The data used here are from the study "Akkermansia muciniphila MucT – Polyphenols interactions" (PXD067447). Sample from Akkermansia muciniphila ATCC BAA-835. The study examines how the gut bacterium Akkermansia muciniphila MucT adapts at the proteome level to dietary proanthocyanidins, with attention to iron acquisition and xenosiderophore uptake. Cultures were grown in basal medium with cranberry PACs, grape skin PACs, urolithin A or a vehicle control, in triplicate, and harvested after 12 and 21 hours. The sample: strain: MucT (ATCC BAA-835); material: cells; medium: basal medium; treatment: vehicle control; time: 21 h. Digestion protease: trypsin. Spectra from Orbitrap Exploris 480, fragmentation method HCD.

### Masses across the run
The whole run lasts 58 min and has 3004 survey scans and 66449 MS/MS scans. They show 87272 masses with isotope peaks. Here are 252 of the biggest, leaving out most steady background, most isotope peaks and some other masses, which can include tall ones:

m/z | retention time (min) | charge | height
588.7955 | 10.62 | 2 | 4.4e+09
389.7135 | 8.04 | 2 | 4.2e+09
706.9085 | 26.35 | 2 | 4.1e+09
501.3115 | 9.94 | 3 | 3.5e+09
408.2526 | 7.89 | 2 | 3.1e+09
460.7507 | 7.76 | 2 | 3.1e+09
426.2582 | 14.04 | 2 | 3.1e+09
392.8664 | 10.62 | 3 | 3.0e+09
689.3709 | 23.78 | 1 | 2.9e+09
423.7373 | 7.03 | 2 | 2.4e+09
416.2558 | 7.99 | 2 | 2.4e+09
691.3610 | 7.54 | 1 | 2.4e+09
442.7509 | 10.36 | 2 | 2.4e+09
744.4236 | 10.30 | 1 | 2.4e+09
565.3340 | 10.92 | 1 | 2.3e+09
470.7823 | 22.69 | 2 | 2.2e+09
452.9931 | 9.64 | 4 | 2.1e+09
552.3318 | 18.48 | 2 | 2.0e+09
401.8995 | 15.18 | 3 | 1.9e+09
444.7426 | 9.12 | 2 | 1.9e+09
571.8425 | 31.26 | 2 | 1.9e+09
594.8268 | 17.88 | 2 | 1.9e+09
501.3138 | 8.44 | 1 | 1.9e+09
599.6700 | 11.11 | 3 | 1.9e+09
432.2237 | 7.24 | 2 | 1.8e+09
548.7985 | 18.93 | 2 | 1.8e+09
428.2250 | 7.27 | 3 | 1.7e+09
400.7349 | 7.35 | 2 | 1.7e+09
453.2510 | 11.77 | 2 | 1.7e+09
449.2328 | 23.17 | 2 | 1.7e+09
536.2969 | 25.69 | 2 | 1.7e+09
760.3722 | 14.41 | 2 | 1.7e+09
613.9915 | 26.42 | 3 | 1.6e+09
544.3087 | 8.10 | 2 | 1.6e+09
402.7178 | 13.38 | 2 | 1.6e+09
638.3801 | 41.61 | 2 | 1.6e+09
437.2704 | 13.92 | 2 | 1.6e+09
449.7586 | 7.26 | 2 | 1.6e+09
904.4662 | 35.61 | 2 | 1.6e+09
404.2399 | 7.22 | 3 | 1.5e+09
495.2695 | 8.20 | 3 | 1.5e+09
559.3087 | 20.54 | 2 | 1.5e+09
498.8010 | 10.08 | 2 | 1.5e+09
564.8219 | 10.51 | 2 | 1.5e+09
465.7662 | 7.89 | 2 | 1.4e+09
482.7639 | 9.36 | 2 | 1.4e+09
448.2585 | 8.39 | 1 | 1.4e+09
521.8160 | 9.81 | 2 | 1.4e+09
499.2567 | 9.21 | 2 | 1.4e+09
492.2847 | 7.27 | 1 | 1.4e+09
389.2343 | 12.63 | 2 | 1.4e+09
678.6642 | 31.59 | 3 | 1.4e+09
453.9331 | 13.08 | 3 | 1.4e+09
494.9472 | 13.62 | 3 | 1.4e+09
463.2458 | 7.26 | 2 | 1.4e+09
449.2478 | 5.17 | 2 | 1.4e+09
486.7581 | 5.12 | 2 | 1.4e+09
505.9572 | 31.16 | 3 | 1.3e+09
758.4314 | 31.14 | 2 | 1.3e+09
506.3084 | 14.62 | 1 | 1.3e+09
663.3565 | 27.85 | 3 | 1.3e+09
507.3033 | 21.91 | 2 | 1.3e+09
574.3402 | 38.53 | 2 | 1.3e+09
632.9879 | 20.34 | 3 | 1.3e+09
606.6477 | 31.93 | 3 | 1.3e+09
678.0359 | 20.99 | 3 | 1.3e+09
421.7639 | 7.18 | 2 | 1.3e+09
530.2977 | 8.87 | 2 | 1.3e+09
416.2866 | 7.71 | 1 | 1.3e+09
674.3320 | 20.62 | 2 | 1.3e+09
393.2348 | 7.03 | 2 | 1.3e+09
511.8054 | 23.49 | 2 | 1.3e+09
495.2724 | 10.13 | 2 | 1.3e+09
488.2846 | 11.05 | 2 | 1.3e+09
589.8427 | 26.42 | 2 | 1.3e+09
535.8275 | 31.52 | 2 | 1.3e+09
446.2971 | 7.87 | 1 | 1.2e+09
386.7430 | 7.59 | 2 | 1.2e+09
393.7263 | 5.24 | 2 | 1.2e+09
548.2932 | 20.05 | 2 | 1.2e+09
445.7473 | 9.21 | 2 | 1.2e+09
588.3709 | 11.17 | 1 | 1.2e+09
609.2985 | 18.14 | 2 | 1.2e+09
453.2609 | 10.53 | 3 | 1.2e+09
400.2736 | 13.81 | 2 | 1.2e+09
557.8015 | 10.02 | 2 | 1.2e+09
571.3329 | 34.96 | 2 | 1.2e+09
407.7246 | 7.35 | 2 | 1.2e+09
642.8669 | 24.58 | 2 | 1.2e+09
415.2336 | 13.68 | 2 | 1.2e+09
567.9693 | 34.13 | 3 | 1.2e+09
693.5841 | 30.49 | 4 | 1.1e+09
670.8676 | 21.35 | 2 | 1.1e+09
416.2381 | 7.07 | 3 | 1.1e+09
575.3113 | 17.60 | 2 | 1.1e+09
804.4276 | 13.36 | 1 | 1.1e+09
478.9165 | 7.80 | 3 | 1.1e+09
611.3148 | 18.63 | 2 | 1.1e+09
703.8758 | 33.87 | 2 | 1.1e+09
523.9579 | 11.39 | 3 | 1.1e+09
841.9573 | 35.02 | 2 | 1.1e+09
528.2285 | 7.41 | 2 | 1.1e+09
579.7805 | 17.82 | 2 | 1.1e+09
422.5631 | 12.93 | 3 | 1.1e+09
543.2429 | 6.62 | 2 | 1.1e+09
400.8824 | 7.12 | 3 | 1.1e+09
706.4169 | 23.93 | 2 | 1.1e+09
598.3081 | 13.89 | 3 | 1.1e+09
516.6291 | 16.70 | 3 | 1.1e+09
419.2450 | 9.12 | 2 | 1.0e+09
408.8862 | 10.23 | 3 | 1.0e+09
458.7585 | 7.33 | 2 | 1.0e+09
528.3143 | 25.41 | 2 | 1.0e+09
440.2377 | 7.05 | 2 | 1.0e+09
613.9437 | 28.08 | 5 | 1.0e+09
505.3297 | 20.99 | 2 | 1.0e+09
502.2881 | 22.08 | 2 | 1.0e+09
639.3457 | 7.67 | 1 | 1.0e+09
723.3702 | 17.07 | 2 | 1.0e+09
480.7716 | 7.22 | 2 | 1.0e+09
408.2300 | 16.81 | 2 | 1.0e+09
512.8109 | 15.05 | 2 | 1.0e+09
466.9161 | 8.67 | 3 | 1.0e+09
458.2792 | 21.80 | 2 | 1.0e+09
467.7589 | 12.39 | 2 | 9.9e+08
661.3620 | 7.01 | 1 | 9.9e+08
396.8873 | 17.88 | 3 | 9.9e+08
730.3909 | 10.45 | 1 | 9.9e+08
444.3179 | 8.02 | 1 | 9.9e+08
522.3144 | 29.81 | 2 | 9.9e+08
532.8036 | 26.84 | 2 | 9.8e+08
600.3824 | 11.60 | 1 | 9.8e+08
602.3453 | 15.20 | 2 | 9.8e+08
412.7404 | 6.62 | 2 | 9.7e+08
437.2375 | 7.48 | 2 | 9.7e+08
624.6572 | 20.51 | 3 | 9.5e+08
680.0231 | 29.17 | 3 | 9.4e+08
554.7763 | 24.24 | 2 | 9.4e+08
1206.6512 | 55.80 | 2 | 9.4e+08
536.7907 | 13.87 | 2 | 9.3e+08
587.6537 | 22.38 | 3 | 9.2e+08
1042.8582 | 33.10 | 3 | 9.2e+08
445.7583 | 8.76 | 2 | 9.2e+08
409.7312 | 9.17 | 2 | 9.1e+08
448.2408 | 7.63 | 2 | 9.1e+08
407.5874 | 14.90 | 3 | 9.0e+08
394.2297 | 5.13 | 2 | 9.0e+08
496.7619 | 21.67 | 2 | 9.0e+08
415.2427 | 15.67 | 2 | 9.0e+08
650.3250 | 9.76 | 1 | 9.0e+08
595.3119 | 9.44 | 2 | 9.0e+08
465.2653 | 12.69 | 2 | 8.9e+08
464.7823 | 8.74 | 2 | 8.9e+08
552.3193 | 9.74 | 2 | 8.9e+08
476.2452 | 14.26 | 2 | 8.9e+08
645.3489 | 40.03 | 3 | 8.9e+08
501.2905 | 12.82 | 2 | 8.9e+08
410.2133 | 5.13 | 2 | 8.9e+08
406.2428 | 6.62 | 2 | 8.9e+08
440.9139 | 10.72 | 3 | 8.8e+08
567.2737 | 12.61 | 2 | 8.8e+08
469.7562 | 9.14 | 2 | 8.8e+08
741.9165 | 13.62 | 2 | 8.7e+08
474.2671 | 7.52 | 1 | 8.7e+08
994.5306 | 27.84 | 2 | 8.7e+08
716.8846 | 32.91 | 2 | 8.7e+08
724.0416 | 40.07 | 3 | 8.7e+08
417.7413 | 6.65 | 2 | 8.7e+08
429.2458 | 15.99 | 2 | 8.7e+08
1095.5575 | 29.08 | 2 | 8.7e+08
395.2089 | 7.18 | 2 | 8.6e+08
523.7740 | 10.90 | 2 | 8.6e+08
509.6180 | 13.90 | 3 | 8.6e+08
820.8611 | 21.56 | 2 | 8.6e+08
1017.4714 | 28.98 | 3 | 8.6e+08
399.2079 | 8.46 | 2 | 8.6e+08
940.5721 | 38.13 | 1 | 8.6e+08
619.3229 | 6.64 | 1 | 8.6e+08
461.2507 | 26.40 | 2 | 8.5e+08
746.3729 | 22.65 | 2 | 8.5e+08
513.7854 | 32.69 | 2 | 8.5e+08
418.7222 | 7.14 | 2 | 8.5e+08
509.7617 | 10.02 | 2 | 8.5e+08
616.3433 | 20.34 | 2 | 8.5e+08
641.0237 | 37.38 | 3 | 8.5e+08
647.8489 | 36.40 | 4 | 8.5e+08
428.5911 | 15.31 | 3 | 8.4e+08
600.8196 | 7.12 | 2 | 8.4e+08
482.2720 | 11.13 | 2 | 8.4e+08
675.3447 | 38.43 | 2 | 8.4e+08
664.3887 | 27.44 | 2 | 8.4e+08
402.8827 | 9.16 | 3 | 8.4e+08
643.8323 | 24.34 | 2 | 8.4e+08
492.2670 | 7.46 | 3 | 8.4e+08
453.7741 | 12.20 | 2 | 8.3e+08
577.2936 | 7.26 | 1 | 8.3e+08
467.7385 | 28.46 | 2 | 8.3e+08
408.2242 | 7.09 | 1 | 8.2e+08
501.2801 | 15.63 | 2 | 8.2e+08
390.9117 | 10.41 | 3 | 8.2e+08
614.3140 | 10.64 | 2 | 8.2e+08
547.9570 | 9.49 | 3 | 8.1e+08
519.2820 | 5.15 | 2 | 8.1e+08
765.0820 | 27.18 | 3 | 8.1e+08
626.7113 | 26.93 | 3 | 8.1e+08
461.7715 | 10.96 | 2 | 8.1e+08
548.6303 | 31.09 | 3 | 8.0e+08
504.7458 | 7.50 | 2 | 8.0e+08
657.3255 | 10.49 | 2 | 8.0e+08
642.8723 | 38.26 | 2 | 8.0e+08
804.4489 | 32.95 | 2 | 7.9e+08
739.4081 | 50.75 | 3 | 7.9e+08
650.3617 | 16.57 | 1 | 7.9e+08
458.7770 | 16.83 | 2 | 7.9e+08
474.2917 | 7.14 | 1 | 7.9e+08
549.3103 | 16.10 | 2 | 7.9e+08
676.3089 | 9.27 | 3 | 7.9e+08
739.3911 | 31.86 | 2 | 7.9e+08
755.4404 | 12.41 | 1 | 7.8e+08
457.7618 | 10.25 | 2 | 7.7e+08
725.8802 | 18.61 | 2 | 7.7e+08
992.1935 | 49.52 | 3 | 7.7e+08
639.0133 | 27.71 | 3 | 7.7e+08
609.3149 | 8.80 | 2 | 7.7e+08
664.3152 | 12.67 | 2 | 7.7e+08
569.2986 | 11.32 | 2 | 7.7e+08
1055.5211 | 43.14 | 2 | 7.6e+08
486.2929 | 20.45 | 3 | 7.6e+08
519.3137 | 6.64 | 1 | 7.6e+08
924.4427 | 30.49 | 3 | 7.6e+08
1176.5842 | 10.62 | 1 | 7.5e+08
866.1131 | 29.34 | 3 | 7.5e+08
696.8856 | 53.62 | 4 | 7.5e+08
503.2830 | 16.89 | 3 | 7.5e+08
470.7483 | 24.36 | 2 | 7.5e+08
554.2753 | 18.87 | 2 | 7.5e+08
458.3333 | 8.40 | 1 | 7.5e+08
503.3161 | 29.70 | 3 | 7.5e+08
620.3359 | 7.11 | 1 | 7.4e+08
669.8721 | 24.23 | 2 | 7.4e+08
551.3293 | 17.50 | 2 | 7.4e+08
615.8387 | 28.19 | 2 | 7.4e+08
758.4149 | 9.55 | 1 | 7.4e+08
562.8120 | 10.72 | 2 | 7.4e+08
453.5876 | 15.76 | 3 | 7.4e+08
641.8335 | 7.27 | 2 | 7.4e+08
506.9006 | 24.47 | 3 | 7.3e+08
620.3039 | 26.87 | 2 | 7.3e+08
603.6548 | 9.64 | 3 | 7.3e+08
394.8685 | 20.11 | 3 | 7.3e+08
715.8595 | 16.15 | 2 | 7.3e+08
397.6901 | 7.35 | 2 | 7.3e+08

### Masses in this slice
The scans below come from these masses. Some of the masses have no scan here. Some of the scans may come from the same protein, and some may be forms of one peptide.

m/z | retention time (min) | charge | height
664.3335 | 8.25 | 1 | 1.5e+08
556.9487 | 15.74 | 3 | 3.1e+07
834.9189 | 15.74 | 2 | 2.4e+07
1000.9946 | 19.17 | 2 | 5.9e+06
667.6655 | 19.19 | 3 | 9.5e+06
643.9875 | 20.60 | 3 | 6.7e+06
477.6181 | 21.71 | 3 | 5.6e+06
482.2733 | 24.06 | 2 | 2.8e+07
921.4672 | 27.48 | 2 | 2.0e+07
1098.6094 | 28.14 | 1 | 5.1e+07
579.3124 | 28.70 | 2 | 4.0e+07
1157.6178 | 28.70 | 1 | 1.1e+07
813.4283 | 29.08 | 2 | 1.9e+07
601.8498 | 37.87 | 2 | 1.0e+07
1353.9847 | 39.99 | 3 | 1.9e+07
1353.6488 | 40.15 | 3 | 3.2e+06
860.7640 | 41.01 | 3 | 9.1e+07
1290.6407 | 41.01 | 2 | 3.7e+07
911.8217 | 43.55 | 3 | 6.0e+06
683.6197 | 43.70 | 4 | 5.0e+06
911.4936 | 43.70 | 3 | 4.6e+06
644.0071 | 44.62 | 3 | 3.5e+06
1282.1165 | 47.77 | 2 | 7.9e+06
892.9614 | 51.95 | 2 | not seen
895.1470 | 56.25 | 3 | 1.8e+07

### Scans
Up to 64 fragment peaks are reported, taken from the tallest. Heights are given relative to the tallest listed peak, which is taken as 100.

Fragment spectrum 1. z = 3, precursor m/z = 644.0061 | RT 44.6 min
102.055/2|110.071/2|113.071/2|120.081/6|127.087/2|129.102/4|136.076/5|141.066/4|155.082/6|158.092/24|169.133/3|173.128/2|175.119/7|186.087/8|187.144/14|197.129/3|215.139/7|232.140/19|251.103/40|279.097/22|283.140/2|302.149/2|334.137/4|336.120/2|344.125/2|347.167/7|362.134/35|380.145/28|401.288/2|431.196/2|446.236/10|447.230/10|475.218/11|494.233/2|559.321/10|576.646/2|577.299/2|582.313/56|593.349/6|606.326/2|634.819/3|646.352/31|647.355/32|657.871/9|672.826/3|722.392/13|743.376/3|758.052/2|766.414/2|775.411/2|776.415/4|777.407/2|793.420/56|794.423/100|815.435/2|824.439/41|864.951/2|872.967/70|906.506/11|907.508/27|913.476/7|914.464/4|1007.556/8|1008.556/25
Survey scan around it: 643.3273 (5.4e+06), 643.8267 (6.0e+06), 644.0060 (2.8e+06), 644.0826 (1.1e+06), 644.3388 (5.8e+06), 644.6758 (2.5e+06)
Shortlist:
  NAPGFEESVARLEEIIR (prob. 90%)
Peak identities: immonium E 102.055, immonium F 120.081, a2 158.092, y1 175.119, b2 186.087, b3 283.140, int(PGF) 302.149, int(GFE) 334.137, y3 401.288, int(PGFE) 431.196, y15^3+ 582.313, y10^2+ 593.349, y11^2+ 657.871, y12^2+ 722.392, y14-H2O^2+ 815.435, y14^2+ 824.439, y15^2+ 872.967
Probable second peptide in the scan: DYTIFSLVDGR/2 at m/z 643.33, with y2 232.140, b2 279.097, y3 347.167, b3 380.145, y4 446.236, y5 559.321, y6 646.352, y7 793.420, y8 906.506, y9 1007.556

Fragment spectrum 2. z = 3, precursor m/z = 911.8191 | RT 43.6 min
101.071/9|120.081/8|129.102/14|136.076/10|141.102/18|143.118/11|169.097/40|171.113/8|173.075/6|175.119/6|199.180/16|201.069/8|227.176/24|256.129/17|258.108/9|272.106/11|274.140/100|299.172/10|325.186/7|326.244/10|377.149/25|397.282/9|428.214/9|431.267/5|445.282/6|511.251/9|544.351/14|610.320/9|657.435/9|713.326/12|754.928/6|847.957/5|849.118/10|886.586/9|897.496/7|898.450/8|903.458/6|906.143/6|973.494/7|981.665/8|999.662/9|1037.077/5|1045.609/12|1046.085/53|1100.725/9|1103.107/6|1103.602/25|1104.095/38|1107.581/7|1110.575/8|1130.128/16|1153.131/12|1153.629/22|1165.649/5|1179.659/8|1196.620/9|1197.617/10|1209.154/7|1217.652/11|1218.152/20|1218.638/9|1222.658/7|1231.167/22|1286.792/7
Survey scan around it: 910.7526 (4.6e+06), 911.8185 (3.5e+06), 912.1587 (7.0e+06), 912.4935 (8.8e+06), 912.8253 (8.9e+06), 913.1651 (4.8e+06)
Shortlist:
  GIQEVDPSLVADQVRIN[Deamidated]LEHFPVR with an M+1 precursor (prob. 55%)
  GIQEVDPSLVADQ[Deamidated]VRINLEHFPVR with an M+1 precursor (prob. 15%)
Peak identities, assuming the first: immonium Q 101.071, immonium F 120.081, a2 143.118, b2 171.113, y1 175.119, b3 299.172, b4 428.214, y12^2+ 754.928, y14^2+ 847.957, y7 897.496, y18-H2O^2+ 1037.077, y18^2+ 1046.085, y19^2+ 1103.602, y19^2+ M+1 1104.095, y9-H2O 1107.581, y20^2+ 1153.131, y20^2+ M+1 1153.629, y21-NH3^2+ 1209.154, y21^2+ 1217.652, y21^2+ M+1 1218.152

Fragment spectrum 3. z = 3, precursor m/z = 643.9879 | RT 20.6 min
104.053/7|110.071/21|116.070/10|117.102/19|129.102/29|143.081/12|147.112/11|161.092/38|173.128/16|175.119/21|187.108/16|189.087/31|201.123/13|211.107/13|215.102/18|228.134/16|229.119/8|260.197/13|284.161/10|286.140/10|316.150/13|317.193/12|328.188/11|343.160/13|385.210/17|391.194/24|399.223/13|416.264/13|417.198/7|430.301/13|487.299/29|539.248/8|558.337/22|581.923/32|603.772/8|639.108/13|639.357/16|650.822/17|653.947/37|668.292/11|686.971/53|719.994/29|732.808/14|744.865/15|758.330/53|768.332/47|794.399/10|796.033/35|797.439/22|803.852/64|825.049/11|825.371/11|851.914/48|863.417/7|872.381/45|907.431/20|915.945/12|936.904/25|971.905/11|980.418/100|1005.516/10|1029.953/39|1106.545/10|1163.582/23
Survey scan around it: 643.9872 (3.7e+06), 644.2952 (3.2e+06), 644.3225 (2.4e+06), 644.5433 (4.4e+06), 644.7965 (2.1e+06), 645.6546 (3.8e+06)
Shortlist:
  VQDVSTHGTGCSLSAAVAAR (prob. 99%)
Peak identities: immonium H 110.071, y1 175.119, b2-NH3 211.107, b2 228.134, y3 317.193, b3 343.160, y4 416.264, y5 487.299, y6 558.337, y14^2+ 650.822, y16^2+ 744.865, y17^2+ 794.399, y18^2+ 851.914, b9-H2O 907.431, y19^2+ 915.945, y11 1005.516, y13 1163.582

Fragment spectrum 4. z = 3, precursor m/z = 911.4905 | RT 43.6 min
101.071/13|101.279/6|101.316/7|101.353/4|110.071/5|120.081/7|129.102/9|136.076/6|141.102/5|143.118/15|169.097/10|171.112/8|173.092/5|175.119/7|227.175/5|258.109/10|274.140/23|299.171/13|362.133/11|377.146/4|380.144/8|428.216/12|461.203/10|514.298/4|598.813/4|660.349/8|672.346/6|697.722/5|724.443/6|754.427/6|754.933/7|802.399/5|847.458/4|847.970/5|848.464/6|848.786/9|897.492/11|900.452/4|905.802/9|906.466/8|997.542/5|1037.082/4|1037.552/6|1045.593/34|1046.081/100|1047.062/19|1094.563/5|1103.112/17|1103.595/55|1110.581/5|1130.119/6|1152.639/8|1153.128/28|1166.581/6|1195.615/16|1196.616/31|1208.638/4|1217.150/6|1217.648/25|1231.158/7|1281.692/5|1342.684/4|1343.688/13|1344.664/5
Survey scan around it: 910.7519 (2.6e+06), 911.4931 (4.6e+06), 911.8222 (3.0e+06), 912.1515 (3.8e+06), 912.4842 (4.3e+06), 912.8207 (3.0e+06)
Shortlist:
  GIQEVDPSLVADQVRINLEHFPVR with an M+1 precursor (prob. 20%)
  GIQEVDPSLVADQVRIN[Deamidated]LEHFPVR (prob. 10%)
  GIQEVDPSLVADQ[Deamidated]VRINLEHFPVR (prob. 10%)
Peak identities, assuming the first: immonium Q 101.071, immonium H 110.071, immonium F 120.081, a2 143.118, b2 171.112, y1 175.119, b3 299.171, b4 428.216, y12^2+ 754.427, y12^2+ M+1 754.933, y14^2+ 847.458, y7 897.492, y18-NH3^2+ 1037.082, y18^2+ 1045.593, y19-NH3^2+ 1094.563, y19^2+ 1103.112, y20^2+ 1152.639, y21-NH3^2+ 1208.638, y21^2+ 1217.150, y21^2+ M+1 1217.648

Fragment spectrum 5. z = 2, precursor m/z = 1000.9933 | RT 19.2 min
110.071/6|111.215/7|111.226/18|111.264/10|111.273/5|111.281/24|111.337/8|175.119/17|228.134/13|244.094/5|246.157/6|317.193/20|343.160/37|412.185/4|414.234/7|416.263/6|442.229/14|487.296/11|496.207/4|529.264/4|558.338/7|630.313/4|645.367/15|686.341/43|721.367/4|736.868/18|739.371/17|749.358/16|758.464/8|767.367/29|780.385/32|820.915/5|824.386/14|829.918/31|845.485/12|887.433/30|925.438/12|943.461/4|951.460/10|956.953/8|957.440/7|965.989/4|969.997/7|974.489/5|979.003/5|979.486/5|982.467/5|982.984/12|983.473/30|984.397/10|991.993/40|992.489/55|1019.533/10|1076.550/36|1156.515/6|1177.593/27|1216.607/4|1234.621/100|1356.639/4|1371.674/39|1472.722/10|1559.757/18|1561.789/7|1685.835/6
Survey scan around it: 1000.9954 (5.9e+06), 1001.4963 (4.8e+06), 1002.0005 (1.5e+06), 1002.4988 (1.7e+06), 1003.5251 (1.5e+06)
Against scan 3, the neutral mass is about 71.03 Da heavier. Shared peaks include that scan's b2, b3, y1, y3, y4, y5 and y6. Shifted by that mass, divided by the ion's charge: that scan's y11 to 1076.550, y13 to 1234.621, y14^2+ to 686.341, y16^2+ to 780.385, y17^2+ to 829.918.
Shortlist:
  VQDVSTHGTGC[Propionamide]SLSAAVAAR (prob. 90%)
Peak identities: immonium H 110.071, y1 175.119, b2 228.134, int(QD) 244.094, y2 246.157, y3 317.193, b3 343.160, a4 414.234, y4 416.263, b4 442.229, y5 487.296, b5 529.264, y6 558.338, b6 630.313, y7 645.367, y14^2+ 686.341, y15^2+ 736.868, a7 739.371, b7-H2O 749.358, b7 767.367, y16^2+ 780.385, y17-H2O^2+ 820.915, b8 824.386, y17^2+ 829.918, y9 845.485, y18^2+ 887.433, b9 925.438, y19^2+ 951.460, b10 982.467, p-H2O^2+ 991.993, p-NH3^2+ 992.489, y10 1019.533, y11 1076.550, b11 1156.515, y12 1177.593, y13-H2O 1216.607, y13 1234.621, b13 1356.639, y14 1371.674, y15 1472.722, y16 1559.757

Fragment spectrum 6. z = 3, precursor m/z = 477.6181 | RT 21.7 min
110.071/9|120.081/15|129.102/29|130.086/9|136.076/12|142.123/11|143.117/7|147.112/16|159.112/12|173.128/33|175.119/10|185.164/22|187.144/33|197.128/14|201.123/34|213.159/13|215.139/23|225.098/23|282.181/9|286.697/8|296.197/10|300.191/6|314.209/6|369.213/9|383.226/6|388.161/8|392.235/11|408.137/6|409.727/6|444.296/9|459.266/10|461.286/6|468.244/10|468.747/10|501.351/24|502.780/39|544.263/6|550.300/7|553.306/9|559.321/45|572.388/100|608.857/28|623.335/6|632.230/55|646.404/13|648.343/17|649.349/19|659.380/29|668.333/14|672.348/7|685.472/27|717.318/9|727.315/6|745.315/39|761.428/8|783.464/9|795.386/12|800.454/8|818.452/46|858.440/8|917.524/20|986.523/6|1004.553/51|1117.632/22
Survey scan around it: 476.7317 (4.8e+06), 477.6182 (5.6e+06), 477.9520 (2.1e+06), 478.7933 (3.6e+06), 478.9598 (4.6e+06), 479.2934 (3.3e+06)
Shortlist:
  ITVLSVGDGKWKK (prob. 99%)
Peak identities: y1-H2O 129.102, y1-NH3 130.086, y1 147.112, a2 187.144, b2-H2O 197.128, b2 215.139, int(VLS-H2O) 282.181, b3-H2O 296.197, int(VLS) 300.191, b3 314.209, y7^2+ 409.727, y8^2+ 459.266, y3 461.286, y9^2+ 502.780, y10^2+ 559.321, y11^2+ 608.857, y5 646.404, y12^2+ 659.380, y6 761.428, y7 818.452, y8 917.524, y9 1004.553, y10 1117.632

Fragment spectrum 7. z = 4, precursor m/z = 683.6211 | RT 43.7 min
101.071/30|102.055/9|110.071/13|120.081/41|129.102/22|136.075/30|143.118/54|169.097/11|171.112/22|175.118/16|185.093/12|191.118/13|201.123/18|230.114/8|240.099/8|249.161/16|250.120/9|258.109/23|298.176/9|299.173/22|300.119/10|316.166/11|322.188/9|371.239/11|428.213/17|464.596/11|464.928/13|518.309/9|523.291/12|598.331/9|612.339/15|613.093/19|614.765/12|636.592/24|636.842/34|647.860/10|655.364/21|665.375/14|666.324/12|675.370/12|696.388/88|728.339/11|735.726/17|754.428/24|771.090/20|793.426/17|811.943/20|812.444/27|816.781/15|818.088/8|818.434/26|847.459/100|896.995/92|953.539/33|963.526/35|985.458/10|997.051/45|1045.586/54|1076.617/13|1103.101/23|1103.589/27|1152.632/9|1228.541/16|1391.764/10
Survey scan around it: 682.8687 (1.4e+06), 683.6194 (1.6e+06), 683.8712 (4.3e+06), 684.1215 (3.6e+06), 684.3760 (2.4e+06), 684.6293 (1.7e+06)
Shortlist:
  GIQEVDPSLVADQVRINLEHFPVR (prob. 99%)
Peak identities: immonium Q 101.071, immonium E 102.055, immonium H 110.071, immonium F 120.081, a2 143.118, b2 171.112, y1 175.118, int(PS) 185.093, int(SL) 201.123, int(QE-CO) 230.114, int(QE-H2O) 240.099, int(QE) 258.109, int(PSL) 298.176, b3 299.173, int(DPS) 300.119, y3 371.239, b4 428.213, y4 518.309, y15^3+ 598.331, y5 655.364, y19^3+ 735.726, y12^2+ 754.428, y13^2+ 811.943, y13^2+ M+1 812.444, y14^2+ 847.459, y15^2+ 896.995, y16^2+ 953.539, y17^2+ 997.051, y18^2+ 1045.586, y19^2+ 1103.101, y20^2+ 1152.632

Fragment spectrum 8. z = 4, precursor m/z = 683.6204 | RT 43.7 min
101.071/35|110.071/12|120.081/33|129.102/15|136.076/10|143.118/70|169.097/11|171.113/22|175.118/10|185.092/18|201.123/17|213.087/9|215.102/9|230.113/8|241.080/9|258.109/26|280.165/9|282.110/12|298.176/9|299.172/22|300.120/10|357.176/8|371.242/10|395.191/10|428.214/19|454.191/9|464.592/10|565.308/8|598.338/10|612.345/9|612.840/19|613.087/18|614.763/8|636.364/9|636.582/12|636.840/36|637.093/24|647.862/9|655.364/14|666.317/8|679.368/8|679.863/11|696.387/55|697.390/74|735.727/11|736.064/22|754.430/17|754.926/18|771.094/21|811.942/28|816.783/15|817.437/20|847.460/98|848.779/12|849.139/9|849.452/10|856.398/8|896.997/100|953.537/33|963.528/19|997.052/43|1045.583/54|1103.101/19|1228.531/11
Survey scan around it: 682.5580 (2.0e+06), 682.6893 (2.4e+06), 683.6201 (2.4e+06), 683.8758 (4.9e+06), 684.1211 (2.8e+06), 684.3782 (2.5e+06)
The same precursor as scan 7 and at about the same time. Shared peaks include that scan's y14^2+, y15^2+, y15^3+, y16^2+, y17^2+, y18^2+, y19^2+ and y19^3+.
Shortlist:
  GIQEVDPSLVADQVRINLEHFPVR (prob. 99%)
Peak identities: immonium Q 101.071, immonium H 110.071, immonium F 120.081, a2 143.118, b2 171.113, y1 175.118, int(PS) 185.092, int(SL) 201.123, int(DP) 213.087, int(VD) 215.102, int(QE-CO) 230.113, int(QE) 258.109, int(PSL-H2O) 280.165, int(DPS-H2O) 282.110, int(PSL) 298.176, b3 299.172, int(DPS) 300.120, int(QEV) 357.176, y3 371.242, b4 428.214, y14^3+ 565.308, y15^3+ 598.338, y5 655.364, p-NH3^4+ 679.368, y18^3+ 697.390, y19^3+ 735.727, y19^3+ M+1 736.064, y12^2+ 754.430, y12^2+ M+1 754.926, y13^2+ 811.942, y14^2+ 847.460, y15^2+ 896.997, y16^2+ 953.537, y17^2+ 997.052, y18^2+ 1045.583, y19^2+ 1103.101

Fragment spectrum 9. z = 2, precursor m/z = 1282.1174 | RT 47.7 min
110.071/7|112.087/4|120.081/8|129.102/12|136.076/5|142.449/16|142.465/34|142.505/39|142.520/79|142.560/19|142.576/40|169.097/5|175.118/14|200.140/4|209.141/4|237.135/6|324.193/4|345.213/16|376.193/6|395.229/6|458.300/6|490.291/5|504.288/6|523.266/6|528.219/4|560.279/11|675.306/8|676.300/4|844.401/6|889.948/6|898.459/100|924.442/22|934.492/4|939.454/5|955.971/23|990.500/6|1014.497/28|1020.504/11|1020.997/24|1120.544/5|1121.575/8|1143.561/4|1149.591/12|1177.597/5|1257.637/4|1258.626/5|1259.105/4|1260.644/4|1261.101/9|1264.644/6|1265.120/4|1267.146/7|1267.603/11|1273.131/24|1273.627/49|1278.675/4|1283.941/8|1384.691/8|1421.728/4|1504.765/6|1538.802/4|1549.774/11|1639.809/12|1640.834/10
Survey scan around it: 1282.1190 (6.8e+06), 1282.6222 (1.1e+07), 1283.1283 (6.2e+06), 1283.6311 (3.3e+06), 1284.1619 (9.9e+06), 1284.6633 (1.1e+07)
Shortlist:
  [Gln->pyro-Glu]-QVIAEEDRPSAGALEGLSSFFGSGR (prob. 90%)
Peak identities: immonium R-NH3 112.087, immonium F 120.081, y1 175.118, b3 324.193, y4 376.193, b4 395.229, y5 523.266, y8 844.401, y18-NH3^2+ 889.948, y18^2+ 898.459, b8 924.442, y9-H2O 939.454, y19^2+ 955.971, y10 1014.497, y20^2+ 1020.504, b20^2+ 1020.997, y22^2+ 1120.544, y11 1143.561, p-H2O^2+ 1273.131, p-NH3^2+ 1273.627, y14 1384.691, b15 1549.774, y17 1639.809

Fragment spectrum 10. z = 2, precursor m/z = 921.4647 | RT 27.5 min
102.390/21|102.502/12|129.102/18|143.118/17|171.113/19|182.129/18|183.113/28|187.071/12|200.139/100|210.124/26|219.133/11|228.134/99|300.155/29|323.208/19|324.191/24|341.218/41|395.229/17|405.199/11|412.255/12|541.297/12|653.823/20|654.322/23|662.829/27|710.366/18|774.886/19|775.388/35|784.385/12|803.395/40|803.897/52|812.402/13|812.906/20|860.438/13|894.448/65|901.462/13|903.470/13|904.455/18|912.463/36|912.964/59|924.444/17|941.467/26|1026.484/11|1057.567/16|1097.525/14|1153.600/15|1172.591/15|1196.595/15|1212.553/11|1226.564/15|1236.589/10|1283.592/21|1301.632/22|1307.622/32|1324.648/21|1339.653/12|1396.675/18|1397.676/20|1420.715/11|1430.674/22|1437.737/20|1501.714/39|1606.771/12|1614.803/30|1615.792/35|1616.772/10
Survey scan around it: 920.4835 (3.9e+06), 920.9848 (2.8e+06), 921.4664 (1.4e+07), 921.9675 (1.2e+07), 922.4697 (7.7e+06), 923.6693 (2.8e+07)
Shortlist:
  QVIAEEDRPSAGALEGLS (prob. 99%)
Peak identities: int(GL-CO) 143.118, int(GL) 171.113, int(EG) 187.071, a2 200.139, b2-H2O 210.124, y2 219.133, b2 228.134, int(LEG) 300.155, b3-H2O 323.208, b3-NH3 324.191, b3 341.218, b4-NH3 395.229, y4 405.199, b4 412.255, b5 541.297, b13-H2O^2+ 653.823, b13-NH3^2+ 654.322, b13^2+ 662.829, b14-H2O^2+ 710.366, b15-H2O^2+ 774.886, b15-H2O^2+ M+1 775.388, b16-H2O^2+ 803.395, b16-NH3^2+ 803.897, b16^2+ 812.402, b16^2+ M+1 812.906, b17-NH3^2+ 860.438, y10 901.462, p-H2O^2+ 912.463, p-H2O^2+ M+1 912.964, b8-NH3 924.444, b8 941.467, y11 1057.567, y12 1172.591, b11 1196.595, b12-NH3 1236.589, y13 1301.632, b13-NH3 1307.622, b13 1324.648, b14-NH3 1420.715, y14 1430.674, b14 1437.737, y15 1501.714, b16-NH3 1606.771, y16 1614.803

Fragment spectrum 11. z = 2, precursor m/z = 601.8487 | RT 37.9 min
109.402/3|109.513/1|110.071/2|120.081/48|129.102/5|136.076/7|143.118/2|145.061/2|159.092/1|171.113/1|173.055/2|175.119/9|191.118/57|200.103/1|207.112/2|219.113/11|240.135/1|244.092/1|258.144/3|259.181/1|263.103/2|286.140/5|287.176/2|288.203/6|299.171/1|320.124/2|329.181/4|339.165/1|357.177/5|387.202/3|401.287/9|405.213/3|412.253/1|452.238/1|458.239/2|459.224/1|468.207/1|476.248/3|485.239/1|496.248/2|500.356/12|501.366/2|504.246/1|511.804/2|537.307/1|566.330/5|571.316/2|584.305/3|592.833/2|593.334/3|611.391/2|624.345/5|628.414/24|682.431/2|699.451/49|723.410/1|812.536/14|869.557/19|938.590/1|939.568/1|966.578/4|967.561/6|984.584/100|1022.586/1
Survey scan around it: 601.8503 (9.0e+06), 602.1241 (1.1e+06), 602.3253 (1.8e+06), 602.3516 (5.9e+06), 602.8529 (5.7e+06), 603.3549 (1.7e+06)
Shortlist: not identified

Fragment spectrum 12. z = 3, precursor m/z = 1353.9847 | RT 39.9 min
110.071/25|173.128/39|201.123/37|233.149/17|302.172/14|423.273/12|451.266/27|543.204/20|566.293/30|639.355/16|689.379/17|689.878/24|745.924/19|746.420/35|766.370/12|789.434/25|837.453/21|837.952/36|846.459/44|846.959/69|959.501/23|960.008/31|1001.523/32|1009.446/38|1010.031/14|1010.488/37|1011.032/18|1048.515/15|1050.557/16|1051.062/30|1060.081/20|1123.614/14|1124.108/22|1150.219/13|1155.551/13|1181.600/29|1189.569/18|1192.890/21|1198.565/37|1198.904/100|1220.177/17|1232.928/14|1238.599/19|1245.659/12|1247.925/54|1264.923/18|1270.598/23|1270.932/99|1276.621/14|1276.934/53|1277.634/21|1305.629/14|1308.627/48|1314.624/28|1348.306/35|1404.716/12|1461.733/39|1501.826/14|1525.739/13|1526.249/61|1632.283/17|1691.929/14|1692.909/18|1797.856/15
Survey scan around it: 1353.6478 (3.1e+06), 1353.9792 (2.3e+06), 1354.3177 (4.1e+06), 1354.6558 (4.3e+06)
Shortlist:
  SILHDAELRIQTLSNPETVQ[Deamidated]DKTDTDEPDSNEFSLT (prob. 65%)
  SILHDAELRIQTLSN[Deamidated]PETVQDKTDTDEPDSNEFSLT (prob. 15%)
Peak identities, assuming the first: immonium H 110.071, a2 173.128, b2 201.123, y2 233.149, y3-H2O 302.172, a4 423.273, b4 451.266, int(PDSNE) 543.204, b5 566.293, b12^2+ 689.379, b12^2+ M+1 689.878, b13^2+ 745.924, b7 766.370, b14^2+ 789.434, b15-H2O^2+ 837.453, b15-NH3^2+ 837.952, b15^2+ 846.459, b15^2+ M+1 846.959, b17^2+ 959.501, b17^2+ M+1 960.008, b18-NH3^2+ 1001.523, y9 1009.446, b18^2+ 1010.031, b19-H2O^2+ 1050.557, b19-NH3^2+ 1051.062, b21^2+ 1181.600, b22^2+ 1245.659, p-NH3^3+ 1348.306, b26^2+ 1461.733, b27^2+ 1526.249, b29^2+ 1632.283, b15 1691.929

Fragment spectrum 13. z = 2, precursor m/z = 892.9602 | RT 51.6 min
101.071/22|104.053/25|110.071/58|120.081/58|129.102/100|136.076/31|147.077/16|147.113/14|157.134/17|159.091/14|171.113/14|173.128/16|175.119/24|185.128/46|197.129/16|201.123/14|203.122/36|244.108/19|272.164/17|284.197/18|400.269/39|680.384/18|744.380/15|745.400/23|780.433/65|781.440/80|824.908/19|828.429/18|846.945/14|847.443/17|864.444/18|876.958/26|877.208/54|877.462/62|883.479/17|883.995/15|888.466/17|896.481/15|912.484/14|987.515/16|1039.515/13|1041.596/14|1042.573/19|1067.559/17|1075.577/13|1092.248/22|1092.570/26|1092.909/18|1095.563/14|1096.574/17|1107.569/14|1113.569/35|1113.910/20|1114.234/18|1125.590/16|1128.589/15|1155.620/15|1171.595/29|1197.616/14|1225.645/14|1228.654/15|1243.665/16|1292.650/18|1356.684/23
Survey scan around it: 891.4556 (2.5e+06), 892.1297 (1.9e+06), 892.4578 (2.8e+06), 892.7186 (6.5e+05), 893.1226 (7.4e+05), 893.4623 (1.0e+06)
Shortlist: none found

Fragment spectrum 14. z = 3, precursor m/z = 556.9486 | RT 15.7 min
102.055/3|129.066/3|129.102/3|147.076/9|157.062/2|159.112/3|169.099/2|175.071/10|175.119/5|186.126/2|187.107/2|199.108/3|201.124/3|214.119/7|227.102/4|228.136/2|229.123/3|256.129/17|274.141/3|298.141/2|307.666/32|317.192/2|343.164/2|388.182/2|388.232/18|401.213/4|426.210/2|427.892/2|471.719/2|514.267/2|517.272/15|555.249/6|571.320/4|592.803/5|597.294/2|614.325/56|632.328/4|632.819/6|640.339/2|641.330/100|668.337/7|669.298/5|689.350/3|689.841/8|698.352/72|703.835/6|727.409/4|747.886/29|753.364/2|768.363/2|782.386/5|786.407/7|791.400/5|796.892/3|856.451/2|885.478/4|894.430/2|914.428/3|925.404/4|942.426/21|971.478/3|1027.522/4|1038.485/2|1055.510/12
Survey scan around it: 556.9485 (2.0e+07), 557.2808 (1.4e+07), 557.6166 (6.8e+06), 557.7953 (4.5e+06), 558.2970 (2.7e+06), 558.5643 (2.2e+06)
Shortlist:
  SSVNPGRDELPEAAAR (prob. 99%)
Peak identities: immonium E 102.055, a2 147.076, b2-H2O 157.062, int(SV-CO) 159.112, int(SV-H2O) 169.099, b2 175.071, y1 175.119, int(SV) 187.107, int(PE-CO) 199.108, int(VN) 214.119, int(PE) 227.102, b3-H2O 256.129, b3 274.141, int(PEA) 298.141, y6^2+ 307.666, y3 317.192, b4 388.182, y4 388.232, int(PGRD) 426.210, b9^2+ 471.719, y5 517.272, int(PGRDE) 555.249, y11^2+ 592.803, y6-NH3 597.294, y6 614.325, y12-H2O^2+ 632.328, y12-NH3^2+ 632.819, y12^2+ 641.330, int(PGRDEL) 668.337, y13-H2O^2+ 689.350, y13-NH3^2+ 689.841, b7 698.352, b14-NH3^2+ 703.835, y7 727.409, y14^2+ 747.886, y15^2+ 791.400, y8 856.451, a9 914.428, b9-NH3 925.404, b9 942.426, y9 971.478, a10 1027.522, b10-NH3 1038.485, b10 1055.510
Probable second peptide in the scan: EVVSQGLPER/2 at m/z 557.30, with y3 401.213, y5 571.320, y7 786.407, y8 885.478

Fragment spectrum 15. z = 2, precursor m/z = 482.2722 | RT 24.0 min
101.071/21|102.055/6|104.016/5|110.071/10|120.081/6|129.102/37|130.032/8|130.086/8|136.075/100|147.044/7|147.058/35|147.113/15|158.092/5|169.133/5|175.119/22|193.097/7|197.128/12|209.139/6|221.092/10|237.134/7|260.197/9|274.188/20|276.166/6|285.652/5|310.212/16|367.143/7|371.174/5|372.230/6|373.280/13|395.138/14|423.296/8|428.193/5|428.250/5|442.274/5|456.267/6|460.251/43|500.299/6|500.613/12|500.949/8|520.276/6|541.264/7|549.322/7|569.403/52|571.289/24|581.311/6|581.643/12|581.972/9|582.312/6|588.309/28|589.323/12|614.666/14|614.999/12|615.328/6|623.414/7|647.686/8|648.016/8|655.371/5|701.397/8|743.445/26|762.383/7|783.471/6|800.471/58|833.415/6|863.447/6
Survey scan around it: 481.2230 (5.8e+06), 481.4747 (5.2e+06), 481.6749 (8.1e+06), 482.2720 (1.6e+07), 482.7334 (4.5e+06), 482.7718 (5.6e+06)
Shortlist:
  YGC[Propionamide]PVLLK (prob. 90%)
Peak identities: y1-H2O 129.102, y1-NH3 130.086, immonium Y 136.075, y1 147.113, a2 193.097, b2 221.092, y2 260.197, int(PVL) 310.212, a3 367.143, int(C[Propionamide]PV) 371.174, y6^2+ 372.230, y3 373.280, b3 395.138, int(PVLL) 423.296, int(GC[Propionamide]PV) 428.193, y5 569.403, y6 743.445, y7 800.471

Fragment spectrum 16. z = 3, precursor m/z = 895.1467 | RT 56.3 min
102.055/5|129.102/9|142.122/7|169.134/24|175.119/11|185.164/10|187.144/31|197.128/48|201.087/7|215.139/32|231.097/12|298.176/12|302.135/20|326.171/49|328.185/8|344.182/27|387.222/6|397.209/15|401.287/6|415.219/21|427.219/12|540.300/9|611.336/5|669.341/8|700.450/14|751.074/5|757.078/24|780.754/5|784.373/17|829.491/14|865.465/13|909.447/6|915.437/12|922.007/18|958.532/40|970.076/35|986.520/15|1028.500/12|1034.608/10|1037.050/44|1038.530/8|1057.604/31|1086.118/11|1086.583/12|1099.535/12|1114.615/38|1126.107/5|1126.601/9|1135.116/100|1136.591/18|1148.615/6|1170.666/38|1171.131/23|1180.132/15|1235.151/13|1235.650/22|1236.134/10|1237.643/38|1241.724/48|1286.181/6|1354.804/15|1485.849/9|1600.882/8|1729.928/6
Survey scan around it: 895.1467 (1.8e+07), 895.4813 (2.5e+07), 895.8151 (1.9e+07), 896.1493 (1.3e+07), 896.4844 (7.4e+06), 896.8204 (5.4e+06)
Shortlist:
  LTEAPVTELEDMIALVEEGNKLIR (prob. 99%)
Peak identities: immonium E 102.055, y1 175.119, a2 187.144, b2-H2O 197.128, int(EA) 201.087, b2 215.139, int(TE) 231.097, int(PVT) 298.176, int(TEA) 302.135, b3-H2O 326.171, b3 344.182, a4 387.222, b4-H2O 397.209, y3 401.287, b4 415.219, int(PVTE) 427.219, int(PVTEL) 540.300, b6 611.336, y6 700.450, y21^3+ 780.754, y7 829.491, y15^2+ 865.465, y16^2+ 922.007, y8 958.532, y17^2+ 986.520, y18^2+ 1037.050, y9 1057.604, y19^2+ 1086.583, y20-H2O^2+ 1126.107, y20-NH3^2+ 1126.601, y20^2+ 1135.116, y22^2+ 1235.151, y22^2+ M+1 1235.650, y11 1241.724, y12 1354.804, y13 1485.849, y14 1600.882, y15 1729.928

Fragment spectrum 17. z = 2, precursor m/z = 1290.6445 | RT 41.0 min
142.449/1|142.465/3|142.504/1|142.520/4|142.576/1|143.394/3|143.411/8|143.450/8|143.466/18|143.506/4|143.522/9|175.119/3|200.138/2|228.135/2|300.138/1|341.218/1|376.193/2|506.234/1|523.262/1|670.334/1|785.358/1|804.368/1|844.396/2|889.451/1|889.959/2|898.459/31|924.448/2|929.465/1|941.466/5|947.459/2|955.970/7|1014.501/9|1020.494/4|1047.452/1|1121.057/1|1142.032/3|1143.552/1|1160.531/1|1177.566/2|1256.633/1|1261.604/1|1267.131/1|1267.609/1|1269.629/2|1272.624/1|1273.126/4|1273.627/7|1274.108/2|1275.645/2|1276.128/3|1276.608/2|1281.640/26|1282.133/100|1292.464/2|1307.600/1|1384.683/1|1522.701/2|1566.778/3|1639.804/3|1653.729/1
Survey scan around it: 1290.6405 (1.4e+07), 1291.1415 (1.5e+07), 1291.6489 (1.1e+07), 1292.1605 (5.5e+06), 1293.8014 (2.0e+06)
Against scan 9, the neutral mass is about 17.05 Da heavier. Recurring here: scan 9's y5, y8, y10, y11, y14, y17, y18^2+ and y20^2+.
Shortlist:
  QVIAEEDRPSAGALEGLSSFFGSGR (prob. 99%)
Peak identities: y1 175.119, a2 200.138, b2 228.135, b3 341.218, y4 376.193, y5-NH3 506.234, y5 523.262, b6 670.334, b7 785.358, y8 844.396, y18-H2O^2+ 889.451, y18-H2O^2+ M+1 889.959, y18^2+ 898.459, b8-NH3 924.448, b8 941.466, b19-NH3^2+ 947.459, b19^2+ 955.970, y10 1014.501, y20^2+ 1020.494, y11 1143.552, y12 1256.633, p-H2O^2+ 1281.640, p-NH3^2+ 1282.133, y14 1384.683, b15 1566.778, y17 1639.804

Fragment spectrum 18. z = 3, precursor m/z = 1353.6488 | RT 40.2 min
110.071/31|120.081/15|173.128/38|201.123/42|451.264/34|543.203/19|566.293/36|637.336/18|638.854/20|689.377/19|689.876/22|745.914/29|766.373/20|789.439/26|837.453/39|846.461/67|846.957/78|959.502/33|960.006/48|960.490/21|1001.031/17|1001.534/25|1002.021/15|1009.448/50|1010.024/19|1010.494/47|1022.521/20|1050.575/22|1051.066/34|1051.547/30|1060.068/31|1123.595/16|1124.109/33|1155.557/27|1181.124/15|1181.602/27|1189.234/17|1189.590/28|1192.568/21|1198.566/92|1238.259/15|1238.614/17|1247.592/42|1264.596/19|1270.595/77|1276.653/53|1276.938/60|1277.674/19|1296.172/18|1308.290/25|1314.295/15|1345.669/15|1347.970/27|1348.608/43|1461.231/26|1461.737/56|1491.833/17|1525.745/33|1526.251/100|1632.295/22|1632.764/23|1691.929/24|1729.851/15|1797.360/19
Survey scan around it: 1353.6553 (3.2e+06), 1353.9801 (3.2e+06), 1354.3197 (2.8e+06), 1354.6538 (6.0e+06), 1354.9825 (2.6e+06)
Shortlist:
  SILHDAELRIQTLSNPETVQDKTDTDEPDSNEFSLT (prob. 90%)
Peak identities: immonium H 110.071, immonium F 120.081, a2 173.128, b2 201.123, b4 451.264, int(PDSNE) 543.203, b5 566.293, b6 637.336, b11^2+ 638.854, b12^2+ 689.377, b12^2+ M+1 689.876, b13^2+ 745.914, b7 766.373, b14^2+ 789.439, b15-H2O^2+ 837.453, b15^2+ 846.461, b15^2+ M+1 846.957, b17^2+ 959.502, b17^2+ M+1 960.006, b18-H2O^2+ 1001.031, b18-NH3^2+ 1001.534, y9 1009.448, b18^2+ 1010.024, b19-H2O^2+ 1050.575, b19-NH3^2+ 1051.066, b20^2+ 1123.595, b21^2+ 1181.124, p-NH3^3+ 1347.970, b26^2+ 1461.231, b26^2+ M+1 1461.737, b27^2+ 1525.745, b27^2+ M+1 1526.251, b15 1691.929

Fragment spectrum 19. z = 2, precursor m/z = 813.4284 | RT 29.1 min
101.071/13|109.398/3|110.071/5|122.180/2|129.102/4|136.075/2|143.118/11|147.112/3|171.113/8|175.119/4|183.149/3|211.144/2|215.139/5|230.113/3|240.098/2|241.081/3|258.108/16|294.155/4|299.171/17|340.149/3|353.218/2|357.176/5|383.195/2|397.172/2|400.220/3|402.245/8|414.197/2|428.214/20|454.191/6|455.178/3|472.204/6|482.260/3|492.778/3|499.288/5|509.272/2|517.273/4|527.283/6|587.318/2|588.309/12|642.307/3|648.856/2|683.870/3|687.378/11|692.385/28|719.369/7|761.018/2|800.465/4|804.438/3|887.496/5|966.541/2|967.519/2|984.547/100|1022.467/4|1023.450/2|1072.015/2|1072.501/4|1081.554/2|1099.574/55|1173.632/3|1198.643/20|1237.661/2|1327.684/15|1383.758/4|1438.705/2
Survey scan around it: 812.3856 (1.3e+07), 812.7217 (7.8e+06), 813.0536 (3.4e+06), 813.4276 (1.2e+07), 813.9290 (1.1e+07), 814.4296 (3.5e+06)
Relative to scan 8, the neutral mass is about 1105.61 Da lighter. Shared peaks include scan 8's b2, b3, b4 and y1. Shifted by that mass, divided by the ion's charge: scan 8's y18^2+ to 492.778 (y9^2+ here).
Shortlist:
  GIQEVDPSLVADQVR (prob. 99%)
Peak identities: immonium Q 101.071, a2 143.118, b2 171.113, y1 175.119, int(QE-CO) 230.113, int(QE-H2O) 240.098, int(QE) 258.108, b3 299.171, int(QEV) 357.176, a4 400.220, y3 402.245, int(VADQ) 414.197, b4 428.214, int(QEVD) 472.204, y9^2+ 492.778, a5 499.288, b5-H2O 509.272, y4 517.273, b5 527.283, y5 588.309, b6 642.307, y6 687.378, y13-H2O^2+ 719.369, y7 800.465, y8 887.496, y9-H2O 966.541, y9-NH3 967.519, y9 984.547, y10-H2O 1081.554, y10 1099.574, y11 1198.643, y12 1327.684, y13-NH3 1438.705

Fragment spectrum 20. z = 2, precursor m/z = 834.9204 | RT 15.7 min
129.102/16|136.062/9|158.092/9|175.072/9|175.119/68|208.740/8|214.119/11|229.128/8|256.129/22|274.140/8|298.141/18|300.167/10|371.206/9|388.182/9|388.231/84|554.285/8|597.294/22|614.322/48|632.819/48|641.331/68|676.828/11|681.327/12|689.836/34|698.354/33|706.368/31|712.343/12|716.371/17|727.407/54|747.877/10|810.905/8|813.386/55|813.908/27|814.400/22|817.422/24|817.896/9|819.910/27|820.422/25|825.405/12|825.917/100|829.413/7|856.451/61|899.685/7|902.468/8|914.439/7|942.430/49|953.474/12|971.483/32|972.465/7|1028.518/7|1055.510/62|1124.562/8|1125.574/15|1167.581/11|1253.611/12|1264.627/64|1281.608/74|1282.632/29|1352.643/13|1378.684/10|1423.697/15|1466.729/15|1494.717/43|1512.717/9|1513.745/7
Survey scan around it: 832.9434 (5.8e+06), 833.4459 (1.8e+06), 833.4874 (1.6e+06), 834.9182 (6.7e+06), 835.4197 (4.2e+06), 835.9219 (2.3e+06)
Same neutral mass as scan 14, at another charge and at about the same time. Shared peaks include that scan's b10, y1, y4, y6, y7, y8, y9 and y12^2+.
Shortlist:
  SSVNPGRDELPEAAAR (prob. 99%)
Peak identities: y1-NH3 158.092, b2 175.072, y1 175.119, int(VN) 214.119, y2-NH3 229.128, b3-H2O 256.129, b3 274.140, int(PEA) 298.141, y3-NH3 300.167, y4-NH3 371.206, b4 388.182, y4 388.231, y6-NH3 597.294, y6 614.322, y12-NH3^2+ 632.819, y12^2+ 641.331, b13^2+ 676.828, b7-NH3 681.327, y13-NH3^2+ 689.836, b7 698.354, b14^2+ 712.343, y7 727.407, b8 813.386, p-H2O^2+ 825.917, y8 856.451, b9 942.430, y9-H2O 953.474, y9 971.483, b10 1055.510, y11-NH3 1167.581, a12 1253.611, y12-NH3 1264.627, b12 1281.608, b13 1352.643, a15 1466.729, b15 1494.717

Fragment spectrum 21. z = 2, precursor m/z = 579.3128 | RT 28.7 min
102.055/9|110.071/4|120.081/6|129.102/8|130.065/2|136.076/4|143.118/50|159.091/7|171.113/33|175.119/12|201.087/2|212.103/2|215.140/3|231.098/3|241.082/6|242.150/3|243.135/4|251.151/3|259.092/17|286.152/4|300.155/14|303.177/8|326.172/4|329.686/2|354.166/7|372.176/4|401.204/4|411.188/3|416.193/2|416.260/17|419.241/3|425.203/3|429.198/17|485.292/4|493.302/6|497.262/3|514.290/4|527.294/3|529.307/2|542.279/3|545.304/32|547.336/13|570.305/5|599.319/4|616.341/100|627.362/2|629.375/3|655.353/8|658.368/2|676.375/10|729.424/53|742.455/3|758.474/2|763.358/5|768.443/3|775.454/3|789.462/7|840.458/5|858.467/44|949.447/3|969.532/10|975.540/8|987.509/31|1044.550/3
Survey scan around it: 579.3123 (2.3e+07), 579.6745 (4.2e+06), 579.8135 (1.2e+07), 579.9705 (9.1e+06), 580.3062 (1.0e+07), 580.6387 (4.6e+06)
Shortlist:
  GLEEIAELQR (prob. 99%)
Peak identities: immonium E 102.055, a2 143.118, b2 171.113, y1 175.119, int(AE) 201.087, int(LE-CO) 215.140, int(EE-CO) 231.098, int(EE-H2O) 241.082, int(LQ) 242.150, int(LE) 243.135, int(EE) 259.092, y2-NH3 286.152, b3 300.155, y2 303.177, int(LEE-H2O) 354.166, int(LEE) 372.176, a4 401.204, b4-H2O 411.188, y3 416.260, b4 429.198, a5 514.290, y4-H2O 527.294, b5 542.279, y4 545.304, p-H2O^2+ 570.305, y5-NH3 599.319, y5 616.341, y6 729.424, y7-H2O 840.458, y7 858.467, y8 987.509

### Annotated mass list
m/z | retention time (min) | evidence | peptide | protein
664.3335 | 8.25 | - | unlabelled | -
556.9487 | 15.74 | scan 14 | SSVNPGRDELPEAAAR | hydroxymethylpyrimidine kinase (B2UMB7)
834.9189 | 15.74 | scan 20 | SSVNPGRDELPEAAAR | hydroxymethylpyrimidine kinase (B2UMB7)
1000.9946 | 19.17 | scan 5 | VQDVSTHGTGC[Propionamide]SLSAAVAAR | hydroxymethylpyrimidine kinase (B2UMB7)
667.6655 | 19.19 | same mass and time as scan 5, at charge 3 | VQDVSTHGTGC[Propionamide]SLSAAVAAR | hydroxymethylpyrimidine kinase (B2UMB7)
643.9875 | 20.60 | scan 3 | VQDVSTHGTGCSLSAAVAAR | hydroxymethylpyrimidine kinase (B2UMB7)
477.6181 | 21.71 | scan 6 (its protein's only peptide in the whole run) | ITVLSVGDGKWKK | rlpA (rests on one peptide)
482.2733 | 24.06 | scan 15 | YGC[Propionamide]PVLLK | hydroxymethylpyrimidine kinase (B2UMB7)
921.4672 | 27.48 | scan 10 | QVIAEEDRPSAGALEGLS | rph
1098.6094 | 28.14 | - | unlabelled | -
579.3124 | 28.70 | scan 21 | GLEEIAELQR | rph
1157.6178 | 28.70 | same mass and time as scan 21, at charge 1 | GLEEIAELQR | rph
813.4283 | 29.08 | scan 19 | GIQEVDPSLVADQVR | hydroxymethylpyrimidine kinase (B2UMB7)
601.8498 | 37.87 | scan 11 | unlabelled | -
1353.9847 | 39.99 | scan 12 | SILHDAELRIQTLSNPETVQ[Deamidated]DKTDTDEPDSNEFSLT (uncertain) | xseB, if the peptide is right
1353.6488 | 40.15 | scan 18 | SILHDAELRIQTLSNPETVQDKTDTDEPDSNEFSLT | xseB
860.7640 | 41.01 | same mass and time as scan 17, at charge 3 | QVIAEEDRPSAGALEGLSSFFGSGR | rph
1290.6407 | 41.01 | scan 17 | QVIAEEDRPSAGALEGLSSFFGSGR | rph
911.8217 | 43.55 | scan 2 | GIQEVDPSLVADQVRIN[Deamidated]LEHFPVR with an M+1 precursor (uncertain) | hydroxymethylpyrimidine kinase (B2UMB7), if the peptide is right
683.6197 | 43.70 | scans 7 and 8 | GIQEVDPSLVADQVRINLEHFPVR | hydroxymethylpyrimidine kinase (B2UMB7)
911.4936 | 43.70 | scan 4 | GIQEVDPSLVADQVRINLEHFPVR with an M+1 precursor (only a guess) | hydroxymethylpyrimidine kinase (B2UMB7), if the peptide is right
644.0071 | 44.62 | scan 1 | NAPGFEESVARLEEIIR | xseB
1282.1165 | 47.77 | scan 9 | [Gln->pyro-Glu]-QVIAEEDRPSAGALEGLSSFFGSGR | rph
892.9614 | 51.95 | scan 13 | unlabelled | -
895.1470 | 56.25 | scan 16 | LTEAPVTELEDMIALVEEGNKLIR | xseB

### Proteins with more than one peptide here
- Scans 1, 16 and 18: 3 peptides of Exodeoxyribonuclease 7 small subunit (xseB, B2UMV0). These scans cover residues 7-47 and 51-86 of its 86 residues. Scan 12 may belong here too.
- Scans 3, 5, 7, 8, 14, 15, 19 and 20: 5 peptides of hydroxymethylpyrimidine kinase (Amuc_0223, B2UMB7). These scans cover residues 46-69, 143-158, 163-170 and 198-217 of its 257 residues. Scans 2 and 4 may belong here too.
- Scans 9, 10, 17 and 21: 3 peptides of Ribonuclease PH (rph, B2UNC2). These scans cover residues 236-270 of its 270 residues.